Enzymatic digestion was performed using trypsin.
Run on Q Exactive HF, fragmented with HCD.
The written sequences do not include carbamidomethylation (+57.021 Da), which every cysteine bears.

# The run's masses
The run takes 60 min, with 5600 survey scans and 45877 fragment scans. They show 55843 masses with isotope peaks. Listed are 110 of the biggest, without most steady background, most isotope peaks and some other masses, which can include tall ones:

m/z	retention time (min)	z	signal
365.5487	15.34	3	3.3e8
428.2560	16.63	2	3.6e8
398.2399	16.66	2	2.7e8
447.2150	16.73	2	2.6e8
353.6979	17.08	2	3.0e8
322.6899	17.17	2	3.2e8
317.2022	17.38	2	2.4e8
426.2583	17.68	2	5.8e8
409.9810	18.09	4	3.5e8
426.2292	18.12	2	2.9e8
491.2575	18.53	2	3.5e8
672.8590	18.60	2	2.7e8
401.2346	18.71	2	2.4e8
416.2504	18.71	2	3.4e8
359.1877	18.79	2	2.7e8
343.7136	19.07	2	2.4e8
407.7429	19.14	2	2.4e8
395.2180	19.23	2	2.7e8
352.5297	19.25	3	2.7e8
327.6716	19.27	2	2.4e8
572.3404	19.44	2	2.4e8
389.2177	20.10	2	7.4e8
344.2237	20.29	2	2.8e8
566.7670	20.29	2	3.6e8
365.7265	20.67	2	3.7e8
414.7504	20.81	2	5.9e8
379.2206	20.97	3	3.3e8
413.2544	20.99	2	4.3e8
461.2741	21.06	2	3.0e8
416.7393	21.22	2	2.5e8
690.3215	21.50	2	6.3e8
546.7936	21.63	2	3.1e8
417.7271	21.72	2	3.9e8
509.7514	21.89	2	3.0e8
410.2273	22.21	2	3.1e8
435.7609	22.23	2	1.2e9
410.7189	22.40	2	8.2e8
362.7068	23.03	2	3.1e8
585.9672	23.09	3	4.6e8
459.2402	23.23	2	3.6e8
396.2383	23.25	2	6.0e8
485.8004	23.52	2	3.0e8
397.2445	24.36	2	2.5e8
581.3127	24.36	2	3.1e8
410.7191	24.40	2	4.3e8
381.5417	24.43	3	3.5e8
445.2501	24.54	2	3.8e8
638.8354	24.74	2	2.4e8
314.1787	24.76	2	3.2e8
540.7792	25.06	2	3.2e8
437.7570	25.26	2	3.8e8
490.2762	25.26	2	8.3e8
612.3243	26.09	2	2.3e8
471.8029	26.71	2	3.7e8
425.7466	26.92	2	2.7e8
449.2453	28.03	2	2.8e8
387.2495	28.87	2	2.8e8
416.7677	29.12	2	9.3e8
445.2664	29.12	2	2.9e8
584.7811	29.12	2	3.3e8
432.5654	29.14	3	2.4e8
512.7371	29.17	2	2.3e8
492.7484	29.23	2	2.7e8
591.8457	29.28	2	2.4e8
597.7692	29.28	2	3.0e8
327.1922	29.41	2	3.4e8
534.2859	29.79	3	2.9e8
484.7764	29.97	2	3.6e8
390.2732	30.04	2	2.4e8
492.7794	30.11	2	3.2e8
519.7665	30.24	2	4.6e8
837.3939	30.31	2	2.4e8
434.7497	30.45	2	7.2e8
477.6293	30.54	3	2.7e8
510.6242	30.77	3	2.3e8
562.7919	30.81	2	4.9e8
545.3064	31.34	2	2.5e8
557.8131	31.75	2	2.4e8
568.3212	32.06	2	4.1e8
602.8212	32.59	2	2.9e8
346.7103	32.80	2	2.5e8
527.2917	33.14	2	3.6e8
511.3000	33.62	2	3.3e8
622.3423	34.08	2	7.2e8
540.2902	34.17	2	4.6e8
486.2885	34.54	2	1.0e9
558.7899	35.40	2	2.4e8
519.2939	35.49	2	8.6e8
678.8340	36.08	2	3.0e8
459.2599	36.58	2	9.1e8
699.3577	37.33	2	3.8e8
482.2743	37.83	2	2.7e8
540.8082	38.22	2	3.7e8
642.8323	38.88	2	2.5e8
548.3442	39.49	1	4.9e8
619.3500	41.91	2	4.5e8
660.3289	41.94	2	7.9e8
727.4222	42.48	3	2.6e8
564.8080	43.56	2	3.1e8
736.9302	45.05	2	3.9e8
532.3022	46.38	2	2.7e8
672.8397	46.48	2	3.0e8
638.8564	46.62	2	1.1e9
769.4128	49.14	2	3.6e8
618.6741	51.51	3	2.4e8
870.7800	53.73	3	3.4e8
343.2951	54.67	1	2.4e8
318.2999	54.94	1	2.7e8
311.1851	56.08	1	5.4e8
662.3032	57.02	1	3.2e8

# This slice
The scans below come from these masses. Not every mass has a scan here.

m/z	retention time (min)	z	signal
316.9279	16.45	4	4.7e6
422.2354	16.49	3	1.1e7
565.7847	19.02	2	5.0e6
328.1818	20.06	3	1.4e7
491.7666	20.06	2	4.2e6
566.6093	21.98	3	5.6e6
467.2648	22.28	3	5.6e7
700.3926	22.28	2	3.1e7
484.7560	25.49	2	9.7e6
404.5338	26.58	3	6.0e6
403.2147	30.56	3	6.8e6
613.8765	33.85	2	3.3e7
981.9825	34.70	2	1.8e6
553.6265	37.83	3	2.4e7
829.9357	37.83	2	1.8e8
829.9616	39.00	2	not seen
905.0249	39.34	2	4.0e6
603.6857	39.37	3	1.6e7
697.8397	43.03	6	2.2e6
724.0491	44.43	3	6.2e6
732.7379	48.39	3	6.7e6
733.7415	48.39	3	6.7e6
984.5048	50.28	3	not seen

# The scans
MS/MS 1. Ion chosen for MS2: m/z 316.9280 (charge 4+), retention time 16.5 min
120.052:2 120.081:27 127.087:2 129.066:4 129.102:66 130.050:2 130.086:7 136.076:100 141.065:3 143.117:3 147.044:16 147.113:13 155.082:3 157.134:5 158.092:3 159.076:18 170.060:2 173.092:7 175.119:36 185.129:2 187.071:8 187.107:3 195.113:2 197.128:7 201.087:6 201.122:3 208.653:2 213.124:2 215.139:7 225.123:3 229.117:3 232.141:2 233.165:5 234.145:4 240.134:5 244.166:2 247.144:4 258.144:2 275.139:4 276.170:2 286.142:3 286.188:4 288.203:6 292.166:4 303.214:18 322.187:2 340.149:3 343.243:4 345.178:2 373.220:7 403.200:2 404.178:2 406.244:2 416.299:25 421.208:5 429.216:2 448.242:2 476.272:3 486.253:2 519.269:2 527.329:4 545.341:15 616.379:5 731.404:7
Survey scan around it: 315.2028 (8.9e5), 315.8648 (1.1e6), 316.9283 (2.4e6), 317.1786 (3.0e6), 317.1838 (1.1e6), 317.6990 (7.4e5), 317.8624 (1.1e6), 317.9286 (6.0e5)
Sequence: YKELDAELKR
How sure: 98%
Fragment annotation: 136.076 [immonium Y], 158.092 [y1-NH3], 159.076 [int DA-CO], 173.092 [int AE-CO], 175.119 [y1], 187.071 [int DA], 201.087 [int AE], 201.122 [int LD-CO], 208.653 [y3++], 229.117 [int LD], 240.134 [int KE-H2O], 258.144 [int KE], 275.139 [b2-NH3], 286.188 [y2-NH3], 292.166 [b2], 303.214 [y2], 403.200 [b3-H2O], 404.178 [b3-NH3], 416.299 [y3], 421.208 [b3], 486.253 [int KELD], 527.329 [y4-H2O], 545.341 [y4], 616.379 [y5], 731.404 [y6]

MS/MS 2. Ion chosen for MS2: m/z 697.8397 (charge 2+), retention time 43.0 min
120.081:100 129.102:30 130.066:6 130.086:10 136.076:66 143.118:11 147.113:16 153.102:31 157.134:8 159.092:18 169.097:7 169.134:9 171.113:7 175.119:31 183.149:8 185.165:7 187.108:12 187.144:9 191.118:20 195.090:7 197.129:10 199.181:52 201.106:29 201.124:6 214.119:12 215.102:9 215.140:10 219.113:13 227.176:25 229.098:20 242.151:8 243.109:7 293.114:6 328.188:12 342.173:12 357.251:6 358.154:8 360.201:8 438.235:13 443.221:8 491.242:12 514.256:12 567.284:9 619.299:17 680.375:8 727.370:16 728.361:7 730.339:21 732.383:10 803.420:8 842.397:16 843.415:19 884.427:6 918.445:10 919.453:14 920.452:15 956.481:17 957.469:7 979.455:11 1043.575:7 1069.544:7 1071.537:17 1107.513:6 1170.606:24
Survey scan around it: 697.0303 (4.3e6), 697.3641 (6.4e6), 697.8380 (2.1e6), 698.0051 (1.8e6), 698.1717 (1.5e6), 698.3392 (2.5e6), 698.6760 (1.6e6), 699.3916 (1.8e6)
Sequence: unassigned

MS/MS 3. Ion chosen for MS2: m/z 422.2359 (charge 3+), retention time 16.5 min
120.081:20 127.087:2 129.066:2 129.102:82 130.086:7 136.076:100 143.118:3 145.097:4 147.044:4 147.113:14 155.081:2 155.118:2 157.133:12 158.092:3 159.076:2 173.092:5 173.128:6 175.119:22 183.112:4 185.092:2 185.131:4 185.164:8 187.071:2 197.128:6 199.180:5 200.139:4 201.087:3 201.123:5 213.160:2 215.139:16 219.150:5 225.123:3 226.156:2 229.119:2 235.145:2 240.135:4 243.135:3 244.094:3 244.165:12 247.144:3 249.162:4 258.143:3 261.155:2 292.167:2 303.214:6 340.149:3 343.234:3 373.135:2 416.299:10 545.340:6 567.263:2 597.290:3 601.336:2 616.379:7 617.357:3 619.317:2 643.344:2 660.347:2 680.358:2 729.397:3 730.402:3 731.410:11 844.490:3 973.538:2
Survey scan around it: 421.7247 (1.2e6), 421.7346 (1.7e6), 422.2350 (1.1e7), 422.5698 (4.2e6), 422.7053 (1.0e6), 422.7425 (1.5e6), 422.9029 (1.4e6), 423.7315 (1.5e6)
Same neutral mass as scan 1, at another charge and at about the same time. Shared peaks include scan 1's b2, y1, y2, y3, y4, y5 and y6.
Sequence: YKELDAELKR
How sure: 99%
Fragment annotation: 136.076 [immonium Y], 158.092 [y1-NH3], 175.119 [y1], 200.139 [y3-NH3++], 292.167 [b2], 303.214 [y2], 416.299 [y3], 545.340 [y4], 616.379 [y5], 731.410 [y6], 844.490 [y7], 973.538 [y8]

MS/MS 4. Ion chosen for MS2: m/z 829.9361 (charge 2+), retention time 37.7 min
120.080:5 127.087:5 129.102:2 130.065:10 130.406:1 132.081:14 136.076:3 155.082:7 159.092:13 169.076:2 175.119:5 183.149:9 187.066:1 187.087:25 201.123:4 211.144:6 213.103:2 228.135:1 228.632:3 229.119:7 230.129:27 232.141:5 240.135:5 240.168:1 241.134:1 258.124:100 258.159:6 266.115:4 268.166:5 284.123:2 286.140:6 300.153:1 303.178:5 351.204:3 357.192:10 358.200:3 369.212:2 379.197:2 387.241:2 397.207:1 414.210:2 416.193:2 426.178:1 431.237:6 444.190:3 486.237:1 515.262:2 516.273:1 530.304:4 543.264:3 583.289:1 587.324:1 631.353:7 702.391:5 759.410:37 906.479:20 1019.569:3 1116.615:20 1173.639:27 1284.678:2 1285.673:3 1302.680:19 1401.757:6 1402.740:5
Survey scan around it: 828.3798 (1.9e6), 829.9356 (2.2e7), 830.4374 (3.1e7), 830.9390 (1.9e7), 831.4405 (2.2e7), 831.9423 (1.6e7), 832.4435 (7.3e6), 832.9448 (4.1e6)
Sequence: AWVEGPLFGATVQAGR
How sure: 99%
Fragment annotation: 120.080 [immonium F], 127.087 [int GP-CO], 155.082 [int GP], 159.092 [immonium W], 175.119 [y1], 183.149 [int PL-CO], 201.123 [int TV], 211.144 [int PL], 228.135 [int VQ], 229.119 [int VE], 230.129 [a2], 232.141 [y2], 258.124 [b2], 266.115 [int EGP-H2O], 268.166 [int GPL], 284.123 [int EGP], 286.140 [int VEG], 303.178 [y3], 357.192 [b3], 397.207 [int EGPL], 414.210 [y4-NH3], 431.237 [y4], 486.237 [b4], 530.304 [y5], 587.324 [y12++], 631.353 [y6], 702.391 [y7], 759.410 [y8], 906.479 [y9], 1019.569 [y10], 1116.615 [y11], 1173.639 [y12], 1284.678 [y13-H2O], 1285.673 [y13-H2O isotope], 1302.680 [y13], 1401.757 [y14]

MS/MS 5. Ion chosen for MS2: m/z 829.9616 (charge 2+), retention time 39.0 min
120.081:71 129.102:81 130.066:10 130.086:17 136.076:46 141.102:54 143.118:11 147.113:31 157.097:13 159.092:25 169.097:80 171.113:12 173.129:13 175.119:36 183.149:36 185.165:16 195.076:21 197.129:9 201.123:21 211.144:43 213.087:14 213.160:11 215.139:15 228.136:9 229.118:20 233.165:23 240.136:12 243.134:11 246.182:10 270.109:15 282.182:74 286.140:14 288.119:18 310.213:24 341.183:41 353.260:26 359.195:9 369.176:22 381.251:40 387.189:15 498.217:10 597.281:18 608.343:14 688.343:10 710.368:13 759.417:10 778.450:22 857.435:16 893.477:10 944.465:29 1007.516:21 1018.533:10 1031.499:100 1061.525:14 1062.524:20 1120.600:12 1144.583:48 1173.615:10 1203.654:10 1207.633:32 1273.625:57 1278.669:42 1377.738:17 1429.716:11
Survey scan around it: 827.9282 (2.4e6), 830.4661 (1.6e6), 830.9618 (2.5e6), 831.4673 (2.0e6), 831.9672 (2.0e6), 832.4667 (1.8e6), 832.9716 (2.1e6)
Sequence: APLVASLNDGLNTFVK
How sure: 99%
Fragment annotation: 120.081 [immonium F], 129.102 [y1-H2O], 130.086 [y1-NH3], 141.102 [a2], 147.113 [y1], 169.097 [b2], 246.182 [y2], 282.182 [b3], 286.140 [int DGL], 310.213 [int PLV], 381.251 [b4], 608.343 [y5], 778.450 [y7], 893.477 [y8], 1007.516 [y9], 1120.600 [y10], 1207.633 [y11], 1278.669 [y12], 1377.738 [y13]

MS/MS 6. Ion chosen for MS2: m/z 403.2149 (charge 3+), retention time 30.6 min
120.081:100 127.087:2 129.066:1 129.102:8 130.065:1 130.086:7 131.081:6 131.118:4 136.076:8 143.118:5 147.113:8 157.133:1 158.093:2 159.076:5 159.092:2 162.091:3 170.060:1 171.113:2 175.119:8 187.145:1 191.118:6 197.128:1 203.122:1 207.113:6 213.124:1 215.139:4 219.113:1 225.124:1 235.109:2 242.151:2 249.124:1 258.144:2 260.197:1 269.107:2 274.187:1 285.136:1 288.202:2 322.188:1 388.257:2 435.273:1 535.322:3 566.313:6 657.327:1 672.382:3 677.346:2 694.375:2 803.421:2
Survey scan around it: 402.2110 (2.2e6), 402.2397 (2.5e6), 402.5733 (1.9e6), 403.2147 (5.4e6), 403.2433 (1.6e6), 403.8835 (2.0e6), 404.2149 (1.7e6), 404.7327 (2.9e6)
Sequence: FSAVMHFAGLK
How sure: 99%
Fragment annotation: 120.081 [immonium F], 129.066 [int AG], 129.102 [y1-H2O], 130.086 [y1-NH3], 131.081 [int SA-CO], 143.118 [int AV-CO], 147.113 [y1], 159.076 [int SA], 171.113 [int AV], 191.118 [int FA-CO], 207.113 [a2], 219.113 [int FA], 235.109 [b2], 242.151 [int AGL], 258.144 [int SAV], 260.197 [y2], 269.107 [int MH], 285.136 [int HF], 388.257 [y4], 535.322 [y5], 672.382 [y6], 803.421 [y7]

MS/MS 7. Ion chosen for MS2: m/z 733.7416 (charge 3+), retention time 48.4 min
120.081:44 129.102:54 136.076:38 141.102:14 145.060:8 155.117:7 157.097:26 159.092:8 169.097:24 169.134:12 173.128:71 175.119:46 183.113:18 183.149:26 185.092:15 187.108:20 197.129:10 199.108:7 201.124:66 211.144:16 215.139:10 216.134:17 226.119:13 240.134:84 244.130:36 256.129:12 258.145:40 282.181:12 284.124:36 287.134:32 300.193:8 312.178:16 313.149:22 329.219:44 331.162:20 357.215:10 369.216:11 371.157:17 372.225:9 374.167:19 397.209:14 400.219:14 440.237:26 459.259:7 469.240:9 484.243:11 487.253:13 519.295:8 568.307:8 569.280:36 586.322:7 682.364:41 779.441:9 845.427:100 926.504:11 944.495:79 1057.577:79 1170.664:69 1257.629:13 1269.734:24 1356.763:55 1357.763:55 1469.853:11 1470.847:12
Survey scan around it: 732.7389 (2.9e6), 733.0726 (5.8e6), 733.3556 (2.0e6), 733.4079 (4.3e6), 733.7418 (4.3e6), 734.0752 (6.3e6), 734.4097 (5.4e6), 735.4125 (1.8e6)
Sequence: ISGVSPADISVLLVYLEQHR with an M+3 precursor
How sure: 99%
Fragment annotation: 129.102 [int GV-CO], 136.076 [immonium Y], 141.102 [int PA-CO], 145.060 [int SG], 157.097 [int GV], 169.097 [int PA], 173.128 [a2], 175.119 [y1], 183.113 [b2-H2O], 185.092 [int SP], 187.108 [int VS], 201.124 [b2], 226.119 [int SGV-H2O], 240.134 [b3-H2O], 244.130 [int SGV], 256.129 [int SPA], 258.145 [b3], 282.181 [int ISV-H2O], 284.124 [int PAD], 300.193 [int ISV], 312.178 [y2], 329.219 [a4], 331.162 [int SGVS], 357.215 [b4], 371.157 [int SPAD], 397.209 [int PADI], 440.237 [y3], 484.243 [int PADIS], 569.280 [y4], 682.364 [y5], 845.427 [y6], 944.495 [y7], 1057.577 [y8], 1170.664 [y9], 1269.734 [y10], 1356.763 [y11], 1357.763 [y11 isotope], 1469.853 [y12], 1470.847 [y12 isotope]

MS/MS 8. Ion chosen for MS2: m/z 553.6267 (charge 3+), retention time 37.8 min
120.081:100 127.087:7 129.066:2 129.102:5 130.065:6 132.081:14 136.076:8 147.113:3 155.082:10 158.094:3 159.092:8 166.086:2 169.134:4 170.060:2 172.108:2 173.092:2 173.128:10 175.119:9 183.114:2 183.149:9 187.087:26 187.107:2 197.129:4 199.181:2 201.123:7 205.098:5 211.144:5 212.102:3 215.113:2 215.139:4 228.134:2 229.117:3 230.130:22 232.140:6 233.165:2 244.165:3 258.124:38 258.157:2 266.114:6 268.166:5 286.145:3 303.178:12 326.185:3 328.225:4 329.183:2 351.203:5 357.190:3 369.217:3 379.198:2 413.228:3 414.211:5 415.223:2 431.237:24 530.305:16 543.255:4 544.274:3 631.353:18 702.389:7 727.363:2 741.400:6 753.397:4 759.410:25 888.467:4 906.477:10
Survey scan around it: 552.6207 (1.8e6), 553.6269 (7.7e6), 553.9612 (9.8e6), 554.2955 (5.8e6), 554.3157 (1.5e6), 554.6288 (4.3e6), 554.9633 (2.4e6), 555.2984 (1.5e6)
The same neutral mass as scan 4, in a different charge state and at about the same time. The peaks in common include scan 4's y2, y3, y4, y5, y6, y7, y8 and y9.
Sequence: AWVEGPLFGATVQAGR
How sure: 99%
Fragment annotation: 120.081 [immonium F], 127.087 [int GP-CO], 129.066 [int GA], 155.082 [int GP], 158.094 [y1-NH3], 159.092 [immonium W], 173.092 [int AT], 173.128 [int TV-CO], 175.119 [y1], 183.114 [int TV-H2O], 183.149 [int PL-CO], 201.123 [int TV], 205.098 [int FG], 211.144 [int PL], 215.113 [y2-NH3], 228.134 [int VQ], 229.117 [int VE], 230.130 [a2], 232.140 [y2], 258.124 [b2], 268.166 [int GPL], 303.178 [y3], 329.183 [int TVQ], 357.190 [b3], 413.228 [y4-H2O], 414.211 [y4-NH3], 431.237 [y4], 530.305 [y5], 543.255 [b5], 631.353 [y6], 702.389 [y7], 741.400 [y8-H2O], 753.397 [b7], 759.410 [y8], 888.467 [y9-H2O], 906.477 [y9]

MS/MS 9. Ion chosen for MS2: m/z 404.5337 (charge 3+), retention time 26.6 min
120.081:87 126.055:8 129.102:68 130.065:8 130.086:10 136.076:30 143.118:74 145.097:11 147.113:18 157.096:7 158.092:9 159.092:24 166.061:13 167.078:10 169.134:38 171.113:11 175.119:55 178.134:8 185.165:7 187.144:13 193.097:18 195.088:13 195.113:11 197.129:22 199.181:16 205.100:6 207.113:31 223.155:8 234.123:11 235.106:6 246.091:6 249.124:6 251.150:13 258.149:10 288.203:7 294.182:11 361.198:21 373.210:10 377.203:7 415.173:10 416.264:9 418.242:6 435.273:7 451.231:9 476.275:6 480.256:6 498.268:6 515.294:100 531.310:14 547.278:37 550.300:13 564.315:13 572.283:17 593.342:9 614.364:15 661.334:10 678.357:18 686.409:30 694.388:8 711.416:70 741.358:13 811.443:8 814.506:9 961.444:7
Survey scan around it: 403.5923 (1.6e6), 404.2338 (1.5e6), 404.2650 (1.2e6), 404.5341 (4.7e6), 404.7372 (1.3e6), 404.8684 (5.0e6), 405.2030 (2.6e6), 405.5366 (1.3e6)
Sequence: LHGYGHWWR
How sure: 99%
Fragment annotation: 136.076 [immonium Y], 158.092 [y1-NH3], 159.092 [immonium W], 175.119 [y1], 223.155 [a2], 251.150 [b2], 361.198 [y2], 547.278 [y3], 741.358 [y5], 961.444 [y7]

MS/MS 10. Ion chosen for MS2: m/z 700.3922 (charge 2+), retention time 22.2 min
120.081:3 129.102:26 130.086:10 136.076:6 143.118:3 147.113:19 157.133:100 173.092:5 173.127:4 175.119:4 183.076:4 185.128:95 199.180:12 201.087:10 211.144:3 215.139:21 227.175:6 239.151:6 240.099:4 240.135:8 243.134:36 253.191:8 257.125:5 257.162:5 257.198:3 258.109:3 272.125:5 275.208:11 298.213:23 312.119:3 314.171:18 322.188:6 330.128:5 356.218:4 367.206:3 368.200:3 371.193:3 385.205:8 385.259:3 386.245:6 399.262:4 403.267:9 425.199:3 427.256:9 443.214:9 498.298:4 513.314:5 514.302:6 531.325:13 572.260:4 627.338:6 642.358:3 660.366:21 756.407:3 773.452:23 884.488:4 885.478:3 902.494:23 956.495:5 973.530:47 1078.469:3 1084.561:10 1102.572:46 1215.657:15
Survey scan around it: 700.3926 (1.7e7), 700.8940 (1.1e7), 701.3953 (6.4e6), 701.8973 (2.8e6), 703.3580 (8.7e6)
Sequence: ALIEAELEQQKK
How sure: 99%
Fragment annotation: 129.102 [y1-H2O], 130.086 [y1-NH3], 147.113 [y1], 157.133 [a2], 173.092 [int EA-CO], 183.076 [int EA-H2O], 185.128 [b2], 199.180 [int LI-CO], 201.087 [int EA], 215.139 [int IE-CO], 227.175 [int LI], 240.099 [int EQ-H2O], 243.134 [int IE], 257.125 [int QQ], 257.162 [int QK], 257.198 [y2-H2O], 258.109 [int EQ], 275.208 [y2], 298.213 [b3], 312.119 [int EAE-H2O], 314.171 [int IEA], 330.128 [int EAE], 356.218 [int LIE], 371.193 [int LEQ], 385.259 [y3-H2O], 399.262 [a4], 403.267 [y3], 427.256 [b4], 443.214 [int IEAE], 513.314 [y4-H2O], 514.302 [y4-NH3], 531.325 [y4], 627.338 [b6], 642.358 [y5-H2O], 660.366 [y5], 773.452 [y6], 884.488 [y7-H2O], 902.494 [y7], 973.530 [y8], 1084.561 [y9-H2O], 1102.572 [y9], 1215.657 [y10]

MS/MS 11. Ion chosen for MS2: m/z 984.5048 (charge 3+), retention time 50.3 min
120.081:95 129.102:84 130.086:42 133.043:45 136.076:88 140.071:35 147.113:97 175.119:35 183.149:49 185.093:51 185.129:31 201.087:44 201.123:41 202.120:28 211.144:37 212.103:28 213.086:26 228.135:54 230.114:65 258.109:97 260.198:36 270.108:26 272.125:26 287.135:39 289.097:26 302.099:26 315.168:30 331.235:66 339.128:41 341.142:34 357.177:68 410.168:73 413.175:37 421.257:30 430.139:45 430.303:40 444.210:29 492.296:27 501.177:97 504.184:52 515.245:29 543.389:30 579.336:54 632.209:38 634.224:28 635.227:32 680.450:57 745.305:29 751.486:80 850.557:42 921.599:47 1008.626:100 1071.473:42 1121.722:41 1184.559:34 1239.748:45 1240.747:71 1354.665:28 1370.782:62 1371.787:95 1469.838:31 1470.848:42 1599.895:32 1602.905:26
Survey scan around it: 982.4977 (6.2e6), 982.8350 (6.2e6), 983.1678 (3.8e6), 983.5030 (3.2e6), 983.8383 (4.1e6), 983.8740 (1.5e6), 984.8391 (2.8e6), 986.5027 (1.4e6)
Sequence: AEFDIMFGEGISRAGEIIDLGADLGIIK with an M+1 precursor
How sure: 60%
Also possible: IAQM(ox)ADGLRQIASLDDPIGNGIMSHRR [15%]
Different peptides fit this precursor.
Fragment annotation under the best match: 120.081 [immonium F], 129.102 [y1-H2O], 130.086 [y1-NH3], 147.113 [y1], 201.087 [b2], 260.198 [y2], 430.303 [y4], 543.389 [y5], 1240.747 [y12]

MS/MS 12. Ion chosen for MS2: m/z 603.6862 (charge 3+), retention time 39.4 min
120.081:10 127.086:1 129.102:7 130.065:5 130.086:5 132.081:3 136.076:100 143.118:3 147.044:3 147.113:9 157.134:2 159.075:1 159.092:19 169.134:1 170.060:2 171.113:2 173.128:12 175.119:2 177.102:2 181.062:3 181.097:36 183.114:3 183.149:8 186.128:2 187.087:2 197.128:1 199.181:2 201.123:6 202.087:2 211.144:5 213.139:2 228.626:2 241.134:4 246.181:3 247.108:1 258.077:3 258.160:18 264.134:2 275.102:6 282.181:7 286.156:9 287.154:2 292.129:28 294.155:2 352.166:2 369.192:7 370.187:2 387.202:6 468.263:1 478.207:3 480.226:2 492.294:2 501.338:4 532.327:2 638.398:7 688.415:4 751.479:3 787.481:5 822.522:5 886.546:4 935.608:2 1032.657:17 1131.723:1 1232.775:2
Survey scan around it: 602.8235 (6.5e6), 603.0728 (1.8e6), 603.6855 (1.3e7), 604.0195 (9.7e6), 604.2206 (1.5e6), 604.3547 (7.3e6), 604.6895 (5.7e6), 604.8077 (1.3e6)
Sequence: YQWVTVPLAIHGVVVK
How sure: 99%
Fragment annotation: 129.102 [y1-H2O], 130.086 [y1-NH3], 136.076 [immonium Y], 147.113 [y1], 159.092 [immonium W], 169.134 [int VP-CO], 173.128 [y3++], 183.114 [int VT-H2O], 183.149 [int PL-CO], 197.128 [int VP], 201.123 [int VT], 211.144 [int PL], 246.181 [y2], 258.160 [int WV-CO], 264.134 [a2], 275.102 [b2-NH3], 282.181 [int PLA], 286.156 [int WV], 292.129 [b2], 294.155 [int HGV], 369.192 [int WVT-H2O], 387.202 [int WVT], 478.207 [b3], 501.338 [y5], 532.327 [int PLAIH], 638.398 [y6], 751.479 [y7], 822.522 [y8], 935.608 [y9], 1032.657 [y10], 1131.723 [y11], 1232.775 [y12]

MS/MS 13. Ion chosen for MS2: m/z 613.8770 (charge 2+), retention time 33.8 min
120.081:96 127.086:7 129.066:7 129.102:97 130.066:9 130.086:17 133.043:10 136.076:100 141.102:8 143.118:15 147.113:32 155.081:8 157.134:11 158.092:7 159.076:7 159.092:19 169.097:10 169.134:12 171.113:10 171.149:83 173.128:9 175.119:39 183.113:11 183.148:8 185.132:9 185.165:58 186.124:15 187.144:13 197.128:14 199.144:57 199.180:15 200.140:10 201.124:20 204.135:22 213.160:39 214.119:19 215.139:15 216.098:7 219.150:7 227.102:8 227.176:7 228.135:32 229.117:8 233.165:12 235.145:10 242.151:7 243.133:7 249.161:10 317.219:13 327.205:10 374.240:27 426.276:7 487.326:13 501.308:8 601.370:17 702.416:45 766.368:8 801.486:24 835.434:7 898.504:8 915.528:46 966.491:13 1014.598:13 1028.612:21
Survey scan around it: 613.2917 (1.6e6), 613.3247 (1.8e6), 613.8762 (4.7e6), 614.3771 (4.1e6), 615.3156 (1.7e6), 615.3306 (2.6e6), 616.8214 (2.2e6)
Sequence: LVVNVTNLGLGK
How sure: 99%
Fragment annotation: 129.102 [y1-H2O], 130.086 [y1-NH3], 147.113 [y1], 185.165 [a2], 186.124 [y2-H2O], 204.135 [y2], 213.160 [b2], 228.135 [int GLG], 317.219 [y3], 374.240 [y4], 426.276 [b4], 487.326 [y5], 601.370 [y6], 702.416 [y7], 801.486 [y8], 898.504 [y9-NH3], 915.528 [y9], 1014.598 [y10]

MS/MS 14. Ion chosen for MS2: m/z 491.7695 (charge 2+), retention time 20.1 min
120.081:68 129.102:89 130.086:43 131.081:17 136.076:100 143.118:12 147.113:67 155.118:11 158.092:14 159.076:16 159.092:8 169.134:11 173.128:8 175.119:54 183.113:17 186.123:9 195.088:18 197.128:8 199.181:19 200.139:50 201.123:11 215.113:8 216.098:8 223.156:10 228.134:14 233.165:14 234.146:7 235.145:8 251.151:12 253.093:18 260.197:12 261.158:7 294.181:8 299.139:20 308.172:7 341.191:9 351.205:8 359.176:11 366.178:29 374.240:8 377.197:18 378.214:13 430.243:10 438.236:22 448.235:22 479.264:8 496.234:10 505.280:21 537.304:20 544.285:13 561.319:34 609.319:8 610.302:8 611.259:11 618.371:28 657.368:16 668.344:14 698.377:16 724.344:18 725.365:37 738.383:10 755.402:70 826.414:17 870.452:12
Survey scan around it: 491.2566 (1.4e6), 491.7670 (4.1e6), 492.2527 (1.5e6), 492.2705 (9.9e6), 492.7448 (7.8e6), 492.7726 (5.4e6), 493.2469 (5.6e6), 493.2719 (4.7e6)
Sequence: NLGHICLR
How sure: 90%
Fragment annotation: 158.092 [y1-NH3], 175.119 [y1], 200.139 [a2], 228.134 [b2], 308.172 [int LGH], 448.235 [y3], 561.319 [y4], 698.377 [y5], 755.402 [y6]

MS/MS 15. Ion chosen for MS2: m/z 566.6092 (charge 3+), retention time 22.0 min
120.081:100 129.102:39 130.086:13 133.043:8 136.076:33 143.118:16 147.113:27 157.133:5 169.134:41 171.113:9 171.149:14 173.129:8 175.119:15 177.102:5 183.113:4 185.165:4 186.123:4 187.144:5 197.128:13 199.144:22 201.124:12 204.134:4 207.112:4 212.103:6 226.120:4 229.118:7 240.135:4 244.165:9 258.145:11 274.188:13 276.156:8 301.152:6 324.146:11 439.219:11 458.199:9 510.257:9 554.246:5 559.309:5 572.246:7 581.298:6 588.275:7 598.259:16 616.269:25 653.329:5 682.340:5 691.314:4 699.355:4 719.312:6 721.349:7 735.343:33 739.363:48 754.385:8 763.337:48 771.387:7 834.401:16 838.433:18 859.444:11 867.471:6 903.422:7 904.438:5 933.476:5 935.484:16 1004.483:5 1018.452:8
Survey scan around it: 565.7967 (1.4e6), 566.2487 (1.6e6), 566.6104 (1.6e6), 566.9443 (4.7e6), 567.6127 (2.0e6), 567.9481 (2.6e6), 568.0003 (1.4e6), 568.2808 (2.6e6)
Sequence: GREDGTFPVGTAAYEK
How sure: 99%
Fragment annotation: 120.081 [immonium F], 129.102 [y1-H2O], 130.086 [y1-NH3], 136.076 [immonium Y], 147.113 [y1], 169.134 [int PV-CO], 197.128 [int PV], 258.145 [y2-H2O], 276.156 [y2], 301.152 [int GTAA], 439.219 [y3], 458.199 [b4], 510.257 [y4], 581.298 [y5], 588.275 [a6], 598.259 [b6-H2O], 616.269 [b6], 682.340 [y6], 721.349 [y7-H2O], 735.343 [a7], 739.363 [y7], 763.337 [b7], 838.433 [y8], 935.484 [y9]

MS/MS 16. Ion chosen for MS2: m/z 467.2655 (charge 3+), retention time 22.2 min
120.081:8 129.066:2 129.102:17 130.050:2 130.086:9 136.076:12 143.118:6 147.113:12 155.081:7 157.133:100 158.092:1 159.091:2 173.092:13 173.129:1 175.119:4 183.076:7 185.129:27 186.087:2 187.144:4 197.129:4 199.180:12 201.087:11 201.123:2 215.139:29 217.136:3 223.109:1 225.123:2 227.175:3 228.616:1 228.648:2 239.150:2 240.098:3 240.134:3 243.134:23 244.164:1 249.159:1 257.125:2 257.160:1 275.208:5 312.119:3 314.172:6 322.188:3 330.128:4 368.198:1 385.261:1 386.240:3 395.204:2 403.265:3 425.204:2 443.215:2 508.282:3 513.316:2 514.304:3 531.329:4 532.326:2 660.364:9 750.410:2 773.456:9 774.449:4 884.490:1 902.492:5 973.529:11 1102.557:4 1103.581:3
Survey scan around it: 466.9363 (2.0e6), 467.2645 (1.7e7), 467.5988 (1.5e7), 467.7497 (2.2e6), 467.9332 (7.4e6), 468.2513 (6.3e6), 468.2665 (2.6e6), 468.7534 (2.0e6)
Same neutral mass as scan 10, in a different charge state and at about the same time. Shared peaks include scan 10's y2, y3, y4, y5, y6, y7, y8 and y9.
Sequence: ALIEAELEQQKK
How sure: 99%
Fragment annotation: 129.102 [y1-H2O], 130.086 [y1-NH3], 147.113 [y1], 157.133 [a2], 173.092 [int EA-CO], 183.076 [int EA-H2O], 185.129 [b2], 199.180 [int LI-CO], 201.087 [int EA], 215.139 [int IE-CO], 225.123 [int IE-H2O], 227.175 [int LI], 243.134 [int IE], 257.125 [int QQ], 257.160 [int QK], 275.208 [y2], 312.119 [int EAE-H2O], 314.172 [int IEA], 330.128 [int EAE], 368.198 [y9+++], 386.240 [y3-NH3], 403.265 [y3], 443.215 [int IEAE], 513.316 [y4-H2O], 514.304 [y4-NH3], 531.329 [y4], 660.364 [y5], 773.456 [y6], 884.490 [y7-H2O], 902.492 [y7], 973.529 [y8], 1102.557 [y9]

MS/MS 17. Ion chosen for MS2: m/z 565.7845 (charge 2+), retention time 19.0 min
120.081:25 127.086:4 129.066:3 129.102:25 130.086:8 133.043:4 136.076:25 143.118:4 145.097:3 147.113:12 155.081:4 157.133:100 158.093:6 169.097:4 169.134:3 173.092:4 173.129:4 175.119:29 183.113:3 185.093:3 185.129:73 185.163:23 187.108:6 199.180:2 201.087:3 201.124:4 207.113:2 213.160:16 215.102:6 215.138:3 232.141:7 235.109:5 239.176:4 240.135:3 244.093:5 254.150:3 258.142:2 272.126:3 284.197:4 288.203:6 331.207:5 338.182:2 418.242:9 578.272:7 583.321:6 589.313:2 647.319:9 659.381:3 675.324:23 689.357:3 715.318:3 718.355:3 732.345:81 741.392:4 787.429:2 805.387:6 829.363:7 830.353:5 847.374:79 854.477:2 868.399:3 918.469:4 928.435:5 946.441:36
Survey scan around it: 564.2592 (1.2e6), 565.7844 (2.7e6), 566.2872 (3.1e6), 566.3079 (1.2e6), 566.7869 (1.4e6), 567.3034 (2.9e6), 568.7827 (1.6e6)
Sequence: ALVDGPCSGVR
How sure: 99%
Fragment annotation: 127.086 [int GP-CO], 133.043 [immonium C(cam)], 155.081 [int GP], 157.133 [a2], 158.093 [y1-NH3], 175.119 [y1], 185.129 [b2], 185.163 [int LV-CO], 187.108 [int VD-CO], 213.160 [int LV], 215.102 [int VD], 272.126 [int VDG], 284.197 [b3], 331.207 [y3], 418.242 [y4], 578.272 [y5], 675.324 [y6], 715.318 [y7-NH3], 732.345 [y7], 829.363 [y8-H2O], 830.353 [y8-NH3], 847.374 [y8], 928.435 [y9-H2O], 946.441 [y9]

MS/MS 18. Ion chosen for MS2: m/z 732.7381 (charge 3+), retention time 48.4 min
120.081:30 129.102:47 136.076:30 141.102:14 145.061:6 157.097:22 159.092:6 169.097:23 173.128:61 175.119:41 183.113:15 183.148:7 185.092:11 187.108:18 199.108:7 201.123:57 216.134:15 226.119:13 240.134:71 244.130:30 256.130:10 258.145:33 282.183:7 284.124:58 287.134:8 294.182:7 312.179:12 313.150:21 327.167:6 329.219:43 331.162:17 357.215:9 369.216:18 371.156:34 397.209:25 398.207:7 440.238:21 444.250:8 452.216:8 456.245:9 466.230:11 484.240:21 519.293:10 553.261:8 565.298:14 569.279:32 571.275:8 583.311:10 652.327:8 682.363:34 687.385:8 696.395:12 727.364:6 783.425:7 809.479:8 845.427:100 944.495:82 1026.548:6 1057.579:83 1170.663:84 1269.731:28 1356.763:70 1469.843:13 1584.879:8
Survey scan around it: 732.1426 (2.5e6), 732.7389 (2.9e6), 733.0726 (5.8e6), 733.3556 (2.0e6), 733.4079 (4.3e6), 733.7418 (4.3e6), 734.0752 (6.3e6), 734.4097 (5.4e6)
Sequence: ISGVSPADISVLLVYLEQHR
How sure: 99%
Fragment annotation: 129.102 [int GV-CO], 136.076 [immonium Y], 141.102 [int PA-CO], 145.061 [int SG], 157.097 [int GV], 169.097 [int PA], 173.128 [a2], 175.119 [y1], 183.113 [b2-H2O], 185.092 [int SP], 187.108 [int VS], 201.123 [b2], 226.119 [int SGV-H2O], 240.134 [b3-H2O], 244.130 [int SGV], 256.130 [int SPA], 258.145 [b3], 284.124 [int PAD], 312.179 [y2], 329.219 [a4], 331.162 [int SGVS], 357.215 [b4], 371.156 [int SPAD], 397.209 [int PADI], 440.238 [y3], 444.250 [b5], 484.240 [int PADIS], 569.279 [y4], 583.311 [int PADISV], 682.363 [y5], 727.364 [b8], 845.427 [y6], 944.495 [y7], 1026.548 [b11], 1057.579 [y8], 1170.663 [y9], 1269.731 [y10], 1356.763 [y11], 1469.843 [y12], 1584.879 [y13]

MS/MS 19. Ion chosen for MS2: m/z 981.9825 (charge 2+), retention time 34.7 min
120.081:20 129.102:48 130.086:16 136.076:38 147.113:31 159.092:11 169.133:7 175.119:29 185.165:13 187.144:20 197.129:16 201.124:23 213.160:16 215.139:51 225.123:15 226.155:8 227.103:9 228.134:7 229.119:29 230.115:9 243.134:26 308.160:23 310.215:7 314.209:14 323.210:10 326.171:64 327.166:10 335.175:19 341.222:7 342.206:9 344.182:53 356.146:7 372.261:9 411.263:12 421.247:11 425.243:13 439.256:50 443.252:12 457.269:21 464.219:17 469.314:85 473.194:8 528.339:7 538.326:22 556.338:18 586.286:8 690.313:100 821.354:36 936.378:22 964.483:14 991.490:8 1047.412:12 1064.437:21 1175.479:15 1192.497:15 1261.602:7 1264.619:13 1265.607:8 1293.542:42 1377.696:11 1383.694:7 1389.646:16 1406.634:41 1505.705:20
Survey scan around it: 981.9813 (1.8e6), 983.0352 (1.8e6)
Sequence: ELTIVLTQQDMPEEGMK with an M+1 precursor
How sure: 99%
Fragment annotation: 129.102 [y1-H2O], 130.086 [y1-NH3], 147.113 [y1], 185.165 [int IV-CO], 213.160 [int IV], 215.139 [a2], 225.123 [b2-H2O], 227.103 [int PE], 230.115 [int TQ], 243.134 [b2], 314.209 [int TIV], 326.171 [b3-H2O], 335.175 [y3], 344.182 [b3], 356.146 [int PEE], 439.256 [b4-H2O], 457.269 [b4], 464.219 [y4], 528.339 [a5], 538.326 [b5-H2O], 556.338 [b5], 690.313 [y6], 821.354 [y7], 936.378 [y8], 1047.412 [y9-NH3], 1064.437 [y9], 1175.479 [y10-NH3], 1192.497 [y10], 1293.542 [y11], 1406.634 [y12], 1505.705 [y13]

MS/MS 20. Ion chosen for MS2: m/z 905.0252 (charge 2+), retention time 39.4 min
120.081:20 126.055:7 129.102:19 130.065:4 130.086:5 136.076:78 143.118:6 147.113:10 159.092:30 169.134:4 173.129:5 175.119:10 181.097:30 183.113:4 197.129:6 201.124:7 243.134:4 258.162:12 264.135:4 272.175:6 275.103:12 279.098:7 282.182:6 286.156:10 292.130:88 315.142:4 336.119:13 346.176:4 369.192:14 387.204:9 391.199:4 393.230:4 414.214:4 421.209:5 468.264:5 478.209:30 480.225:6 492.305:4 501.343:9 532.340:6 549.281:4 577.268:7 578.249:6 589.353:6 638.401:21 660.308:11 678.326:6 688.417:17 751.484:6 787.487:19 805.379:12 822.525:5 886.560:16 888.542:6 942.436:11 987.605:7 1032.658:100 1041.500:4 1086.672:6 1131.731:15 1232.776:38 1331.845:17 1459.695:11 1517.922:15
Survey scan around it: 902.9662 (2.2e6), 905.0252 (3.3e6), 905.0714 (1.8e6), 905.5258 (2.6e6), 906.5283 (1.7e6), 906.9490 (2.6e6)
Same neutral mass as scan 12, at another charge and at about the same time. Recurring here: that scan's y1, y5, y6, y7, y8, y10, y11 and y12.
Sequence: YQWVTVPLAIHGVVVK
How sure: 99%
Fragment annotation: 129.102 [y1-H2O], 130.086 [y1-NH3], 136.076 [immonium Y], 147.113 [y1], 159.092 [immonium W], 169.134 [int VP-CO], 173.129 [int VT-CO], 183.113 [int VT-H2O], 197.129 [int VP], 201.124 [int VT], 258.162 [int WV-CO], 264.135 [a2], 275.103 [b2-NH3], 282.182 [int PLA], 286.156 [int WV], 292.130 [b2], 369.192 [int WVT-H2O], 387.204 [int WVT], 414.214 [int QWV], 478.209 [b3], 501.343 [y5], 638.401 [y6], 678.326 [b5], 751.484 [y7], 822.525 [y8], 1032.658 [y10], 1131.731 [y11], 1232.776 [y12], 1331.845 [y13], 1517.922 [y14]

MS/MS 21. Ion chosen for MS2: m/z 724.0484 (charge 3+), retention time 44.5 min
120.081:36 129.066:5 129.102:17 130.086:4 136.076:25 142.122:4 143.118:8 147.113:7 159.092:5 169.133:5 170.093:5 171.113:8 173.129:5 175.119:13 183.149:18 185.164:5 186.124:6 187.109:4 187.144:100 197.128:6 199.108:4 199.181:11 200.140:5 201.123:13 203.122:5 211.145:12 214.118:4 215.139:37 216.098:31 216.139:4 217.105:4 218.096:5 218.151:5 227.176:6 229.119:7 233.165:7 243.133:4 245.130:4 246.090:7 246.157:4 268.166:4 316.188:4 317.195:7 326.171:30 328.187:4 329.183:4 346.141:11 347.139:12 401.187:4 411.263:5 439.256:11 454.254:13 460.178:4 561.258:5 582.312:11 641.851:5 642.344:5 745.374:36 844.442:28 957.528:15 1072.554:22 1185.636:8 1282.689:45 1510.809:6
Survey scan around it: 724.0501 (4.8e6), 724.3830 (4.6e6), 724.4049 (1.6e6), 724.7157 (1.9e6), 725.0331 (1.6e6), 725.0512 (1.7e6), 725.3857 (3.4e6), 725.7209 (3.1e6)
Sequence: TLTNMVDLPLDIVYQHAAR
How sure: 99%
Fragment annotation: 136.076 [immonium Y], 175.119 [y1], 183.149 [int LP-CO], 187.144 [a2], 197.128 [b2-H2O], 201.123 [int DL-CO], 211.145 [int LP], 215.139 [b2], 216.098 [int TN], 218.096 [int NM-CO], 229.119 [int DL], 246.090 [int NM], 246.157 [y2], 316.188 [b3], 317.195 [y3], 326.171 [int DLP], 328.187 [int VDL], 329.183 [int LTN], 346.141 [int MVD], 347.139 [int TNM], 439.256 [int DLPL], 454.254 [y4], 582.312 [y5], 641.851 [y11++], 745.374 [y6], 844.442 [y7], 957.528 [y8], 1072.554 [y9], 1185.636 [y10], 1282.689 [y11], 1510.809 [y13]

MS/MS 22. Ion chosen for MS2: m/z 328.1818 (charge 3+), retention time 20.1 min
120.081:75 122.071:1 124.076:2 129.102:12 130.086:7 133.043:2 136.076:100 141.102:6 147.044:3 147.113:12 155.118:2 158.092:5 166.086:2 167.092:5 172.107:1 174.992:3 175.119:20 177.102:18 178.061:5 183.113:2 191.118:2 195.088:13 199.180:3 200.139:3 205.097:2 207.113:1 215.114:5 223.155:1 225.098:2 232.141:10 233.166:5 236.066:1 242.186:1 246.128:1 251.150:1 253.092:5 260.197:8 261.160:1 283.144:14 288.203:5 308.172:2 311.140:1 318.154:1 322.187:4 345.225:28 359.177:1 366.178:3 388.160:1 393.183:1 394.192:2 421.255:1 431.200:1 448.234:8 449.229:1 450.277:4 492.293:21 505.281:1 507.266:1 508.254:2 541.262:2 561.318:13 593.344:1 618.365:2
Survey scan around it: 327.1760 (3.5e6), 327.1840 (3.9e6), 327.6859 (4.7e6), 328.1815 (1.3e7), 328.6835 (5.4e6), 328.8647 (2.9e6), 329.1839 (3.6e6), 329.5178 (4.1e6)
Same neutral mass as scan 14, in a different charge state and at about the same time. The peaks in common include that scan's y1, y3 and y4.
Sequence: NLGHICLR
How sure: 90%
Fragment annotation: 133.043 [immonium C(cam)], 158.092 [y1-NH3], 175.119 [y1], 200.139 [a2], 288.203 [y2], 431.200 [y3-NH3], 448.234 [y3], 561.318 [y4]

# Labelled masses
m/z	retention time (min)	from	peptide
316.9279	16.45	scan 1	YKELDAELKR
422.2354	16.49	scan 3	YKELDAELKR
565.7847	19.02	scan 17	ALVDGPCSGVR
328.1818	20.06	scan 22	NLGHICLR
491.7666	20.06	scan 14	NLGHICLR
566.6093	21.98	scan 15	GREDGTFPVGTAAYEK
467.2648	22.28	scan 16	ALIEAELEQQKK
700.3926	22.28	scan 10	ALIEAELEQQKK
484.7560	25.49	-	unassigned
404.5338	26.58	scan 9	LHGYGHWWR
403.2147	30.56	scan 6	FSAVMHFAGLK
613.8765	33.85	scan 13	LVVNVTNLGLGK
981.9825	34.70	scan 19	ELTIVLTQQDMPEEGMK with an M+1 precursor
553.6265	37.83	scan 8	AWVEGPLFGATVQAGR
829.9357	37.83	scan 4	AWVEGPLFGATVQAGR
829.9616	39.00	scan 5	APLVASLNDGLNTFVK
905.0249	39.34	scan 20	YQWVTVPLAIHGVVVK
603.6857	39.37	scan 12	YQWVTVPLAIHGVVVK
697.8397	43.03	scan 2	unassigned
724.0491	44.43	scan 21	TLTNMVDLPLDIVYQHAAR
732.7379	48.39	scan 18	ISGVSPADISVLLVYLEQHR
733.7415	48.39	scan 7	ISGVSPADISVLLVYLEQHR with an M+3 precursor
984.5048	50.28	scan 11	AEFDIMFGEGISRAGEIIDLGADLGIIK with an M+1 precursor (uncertain)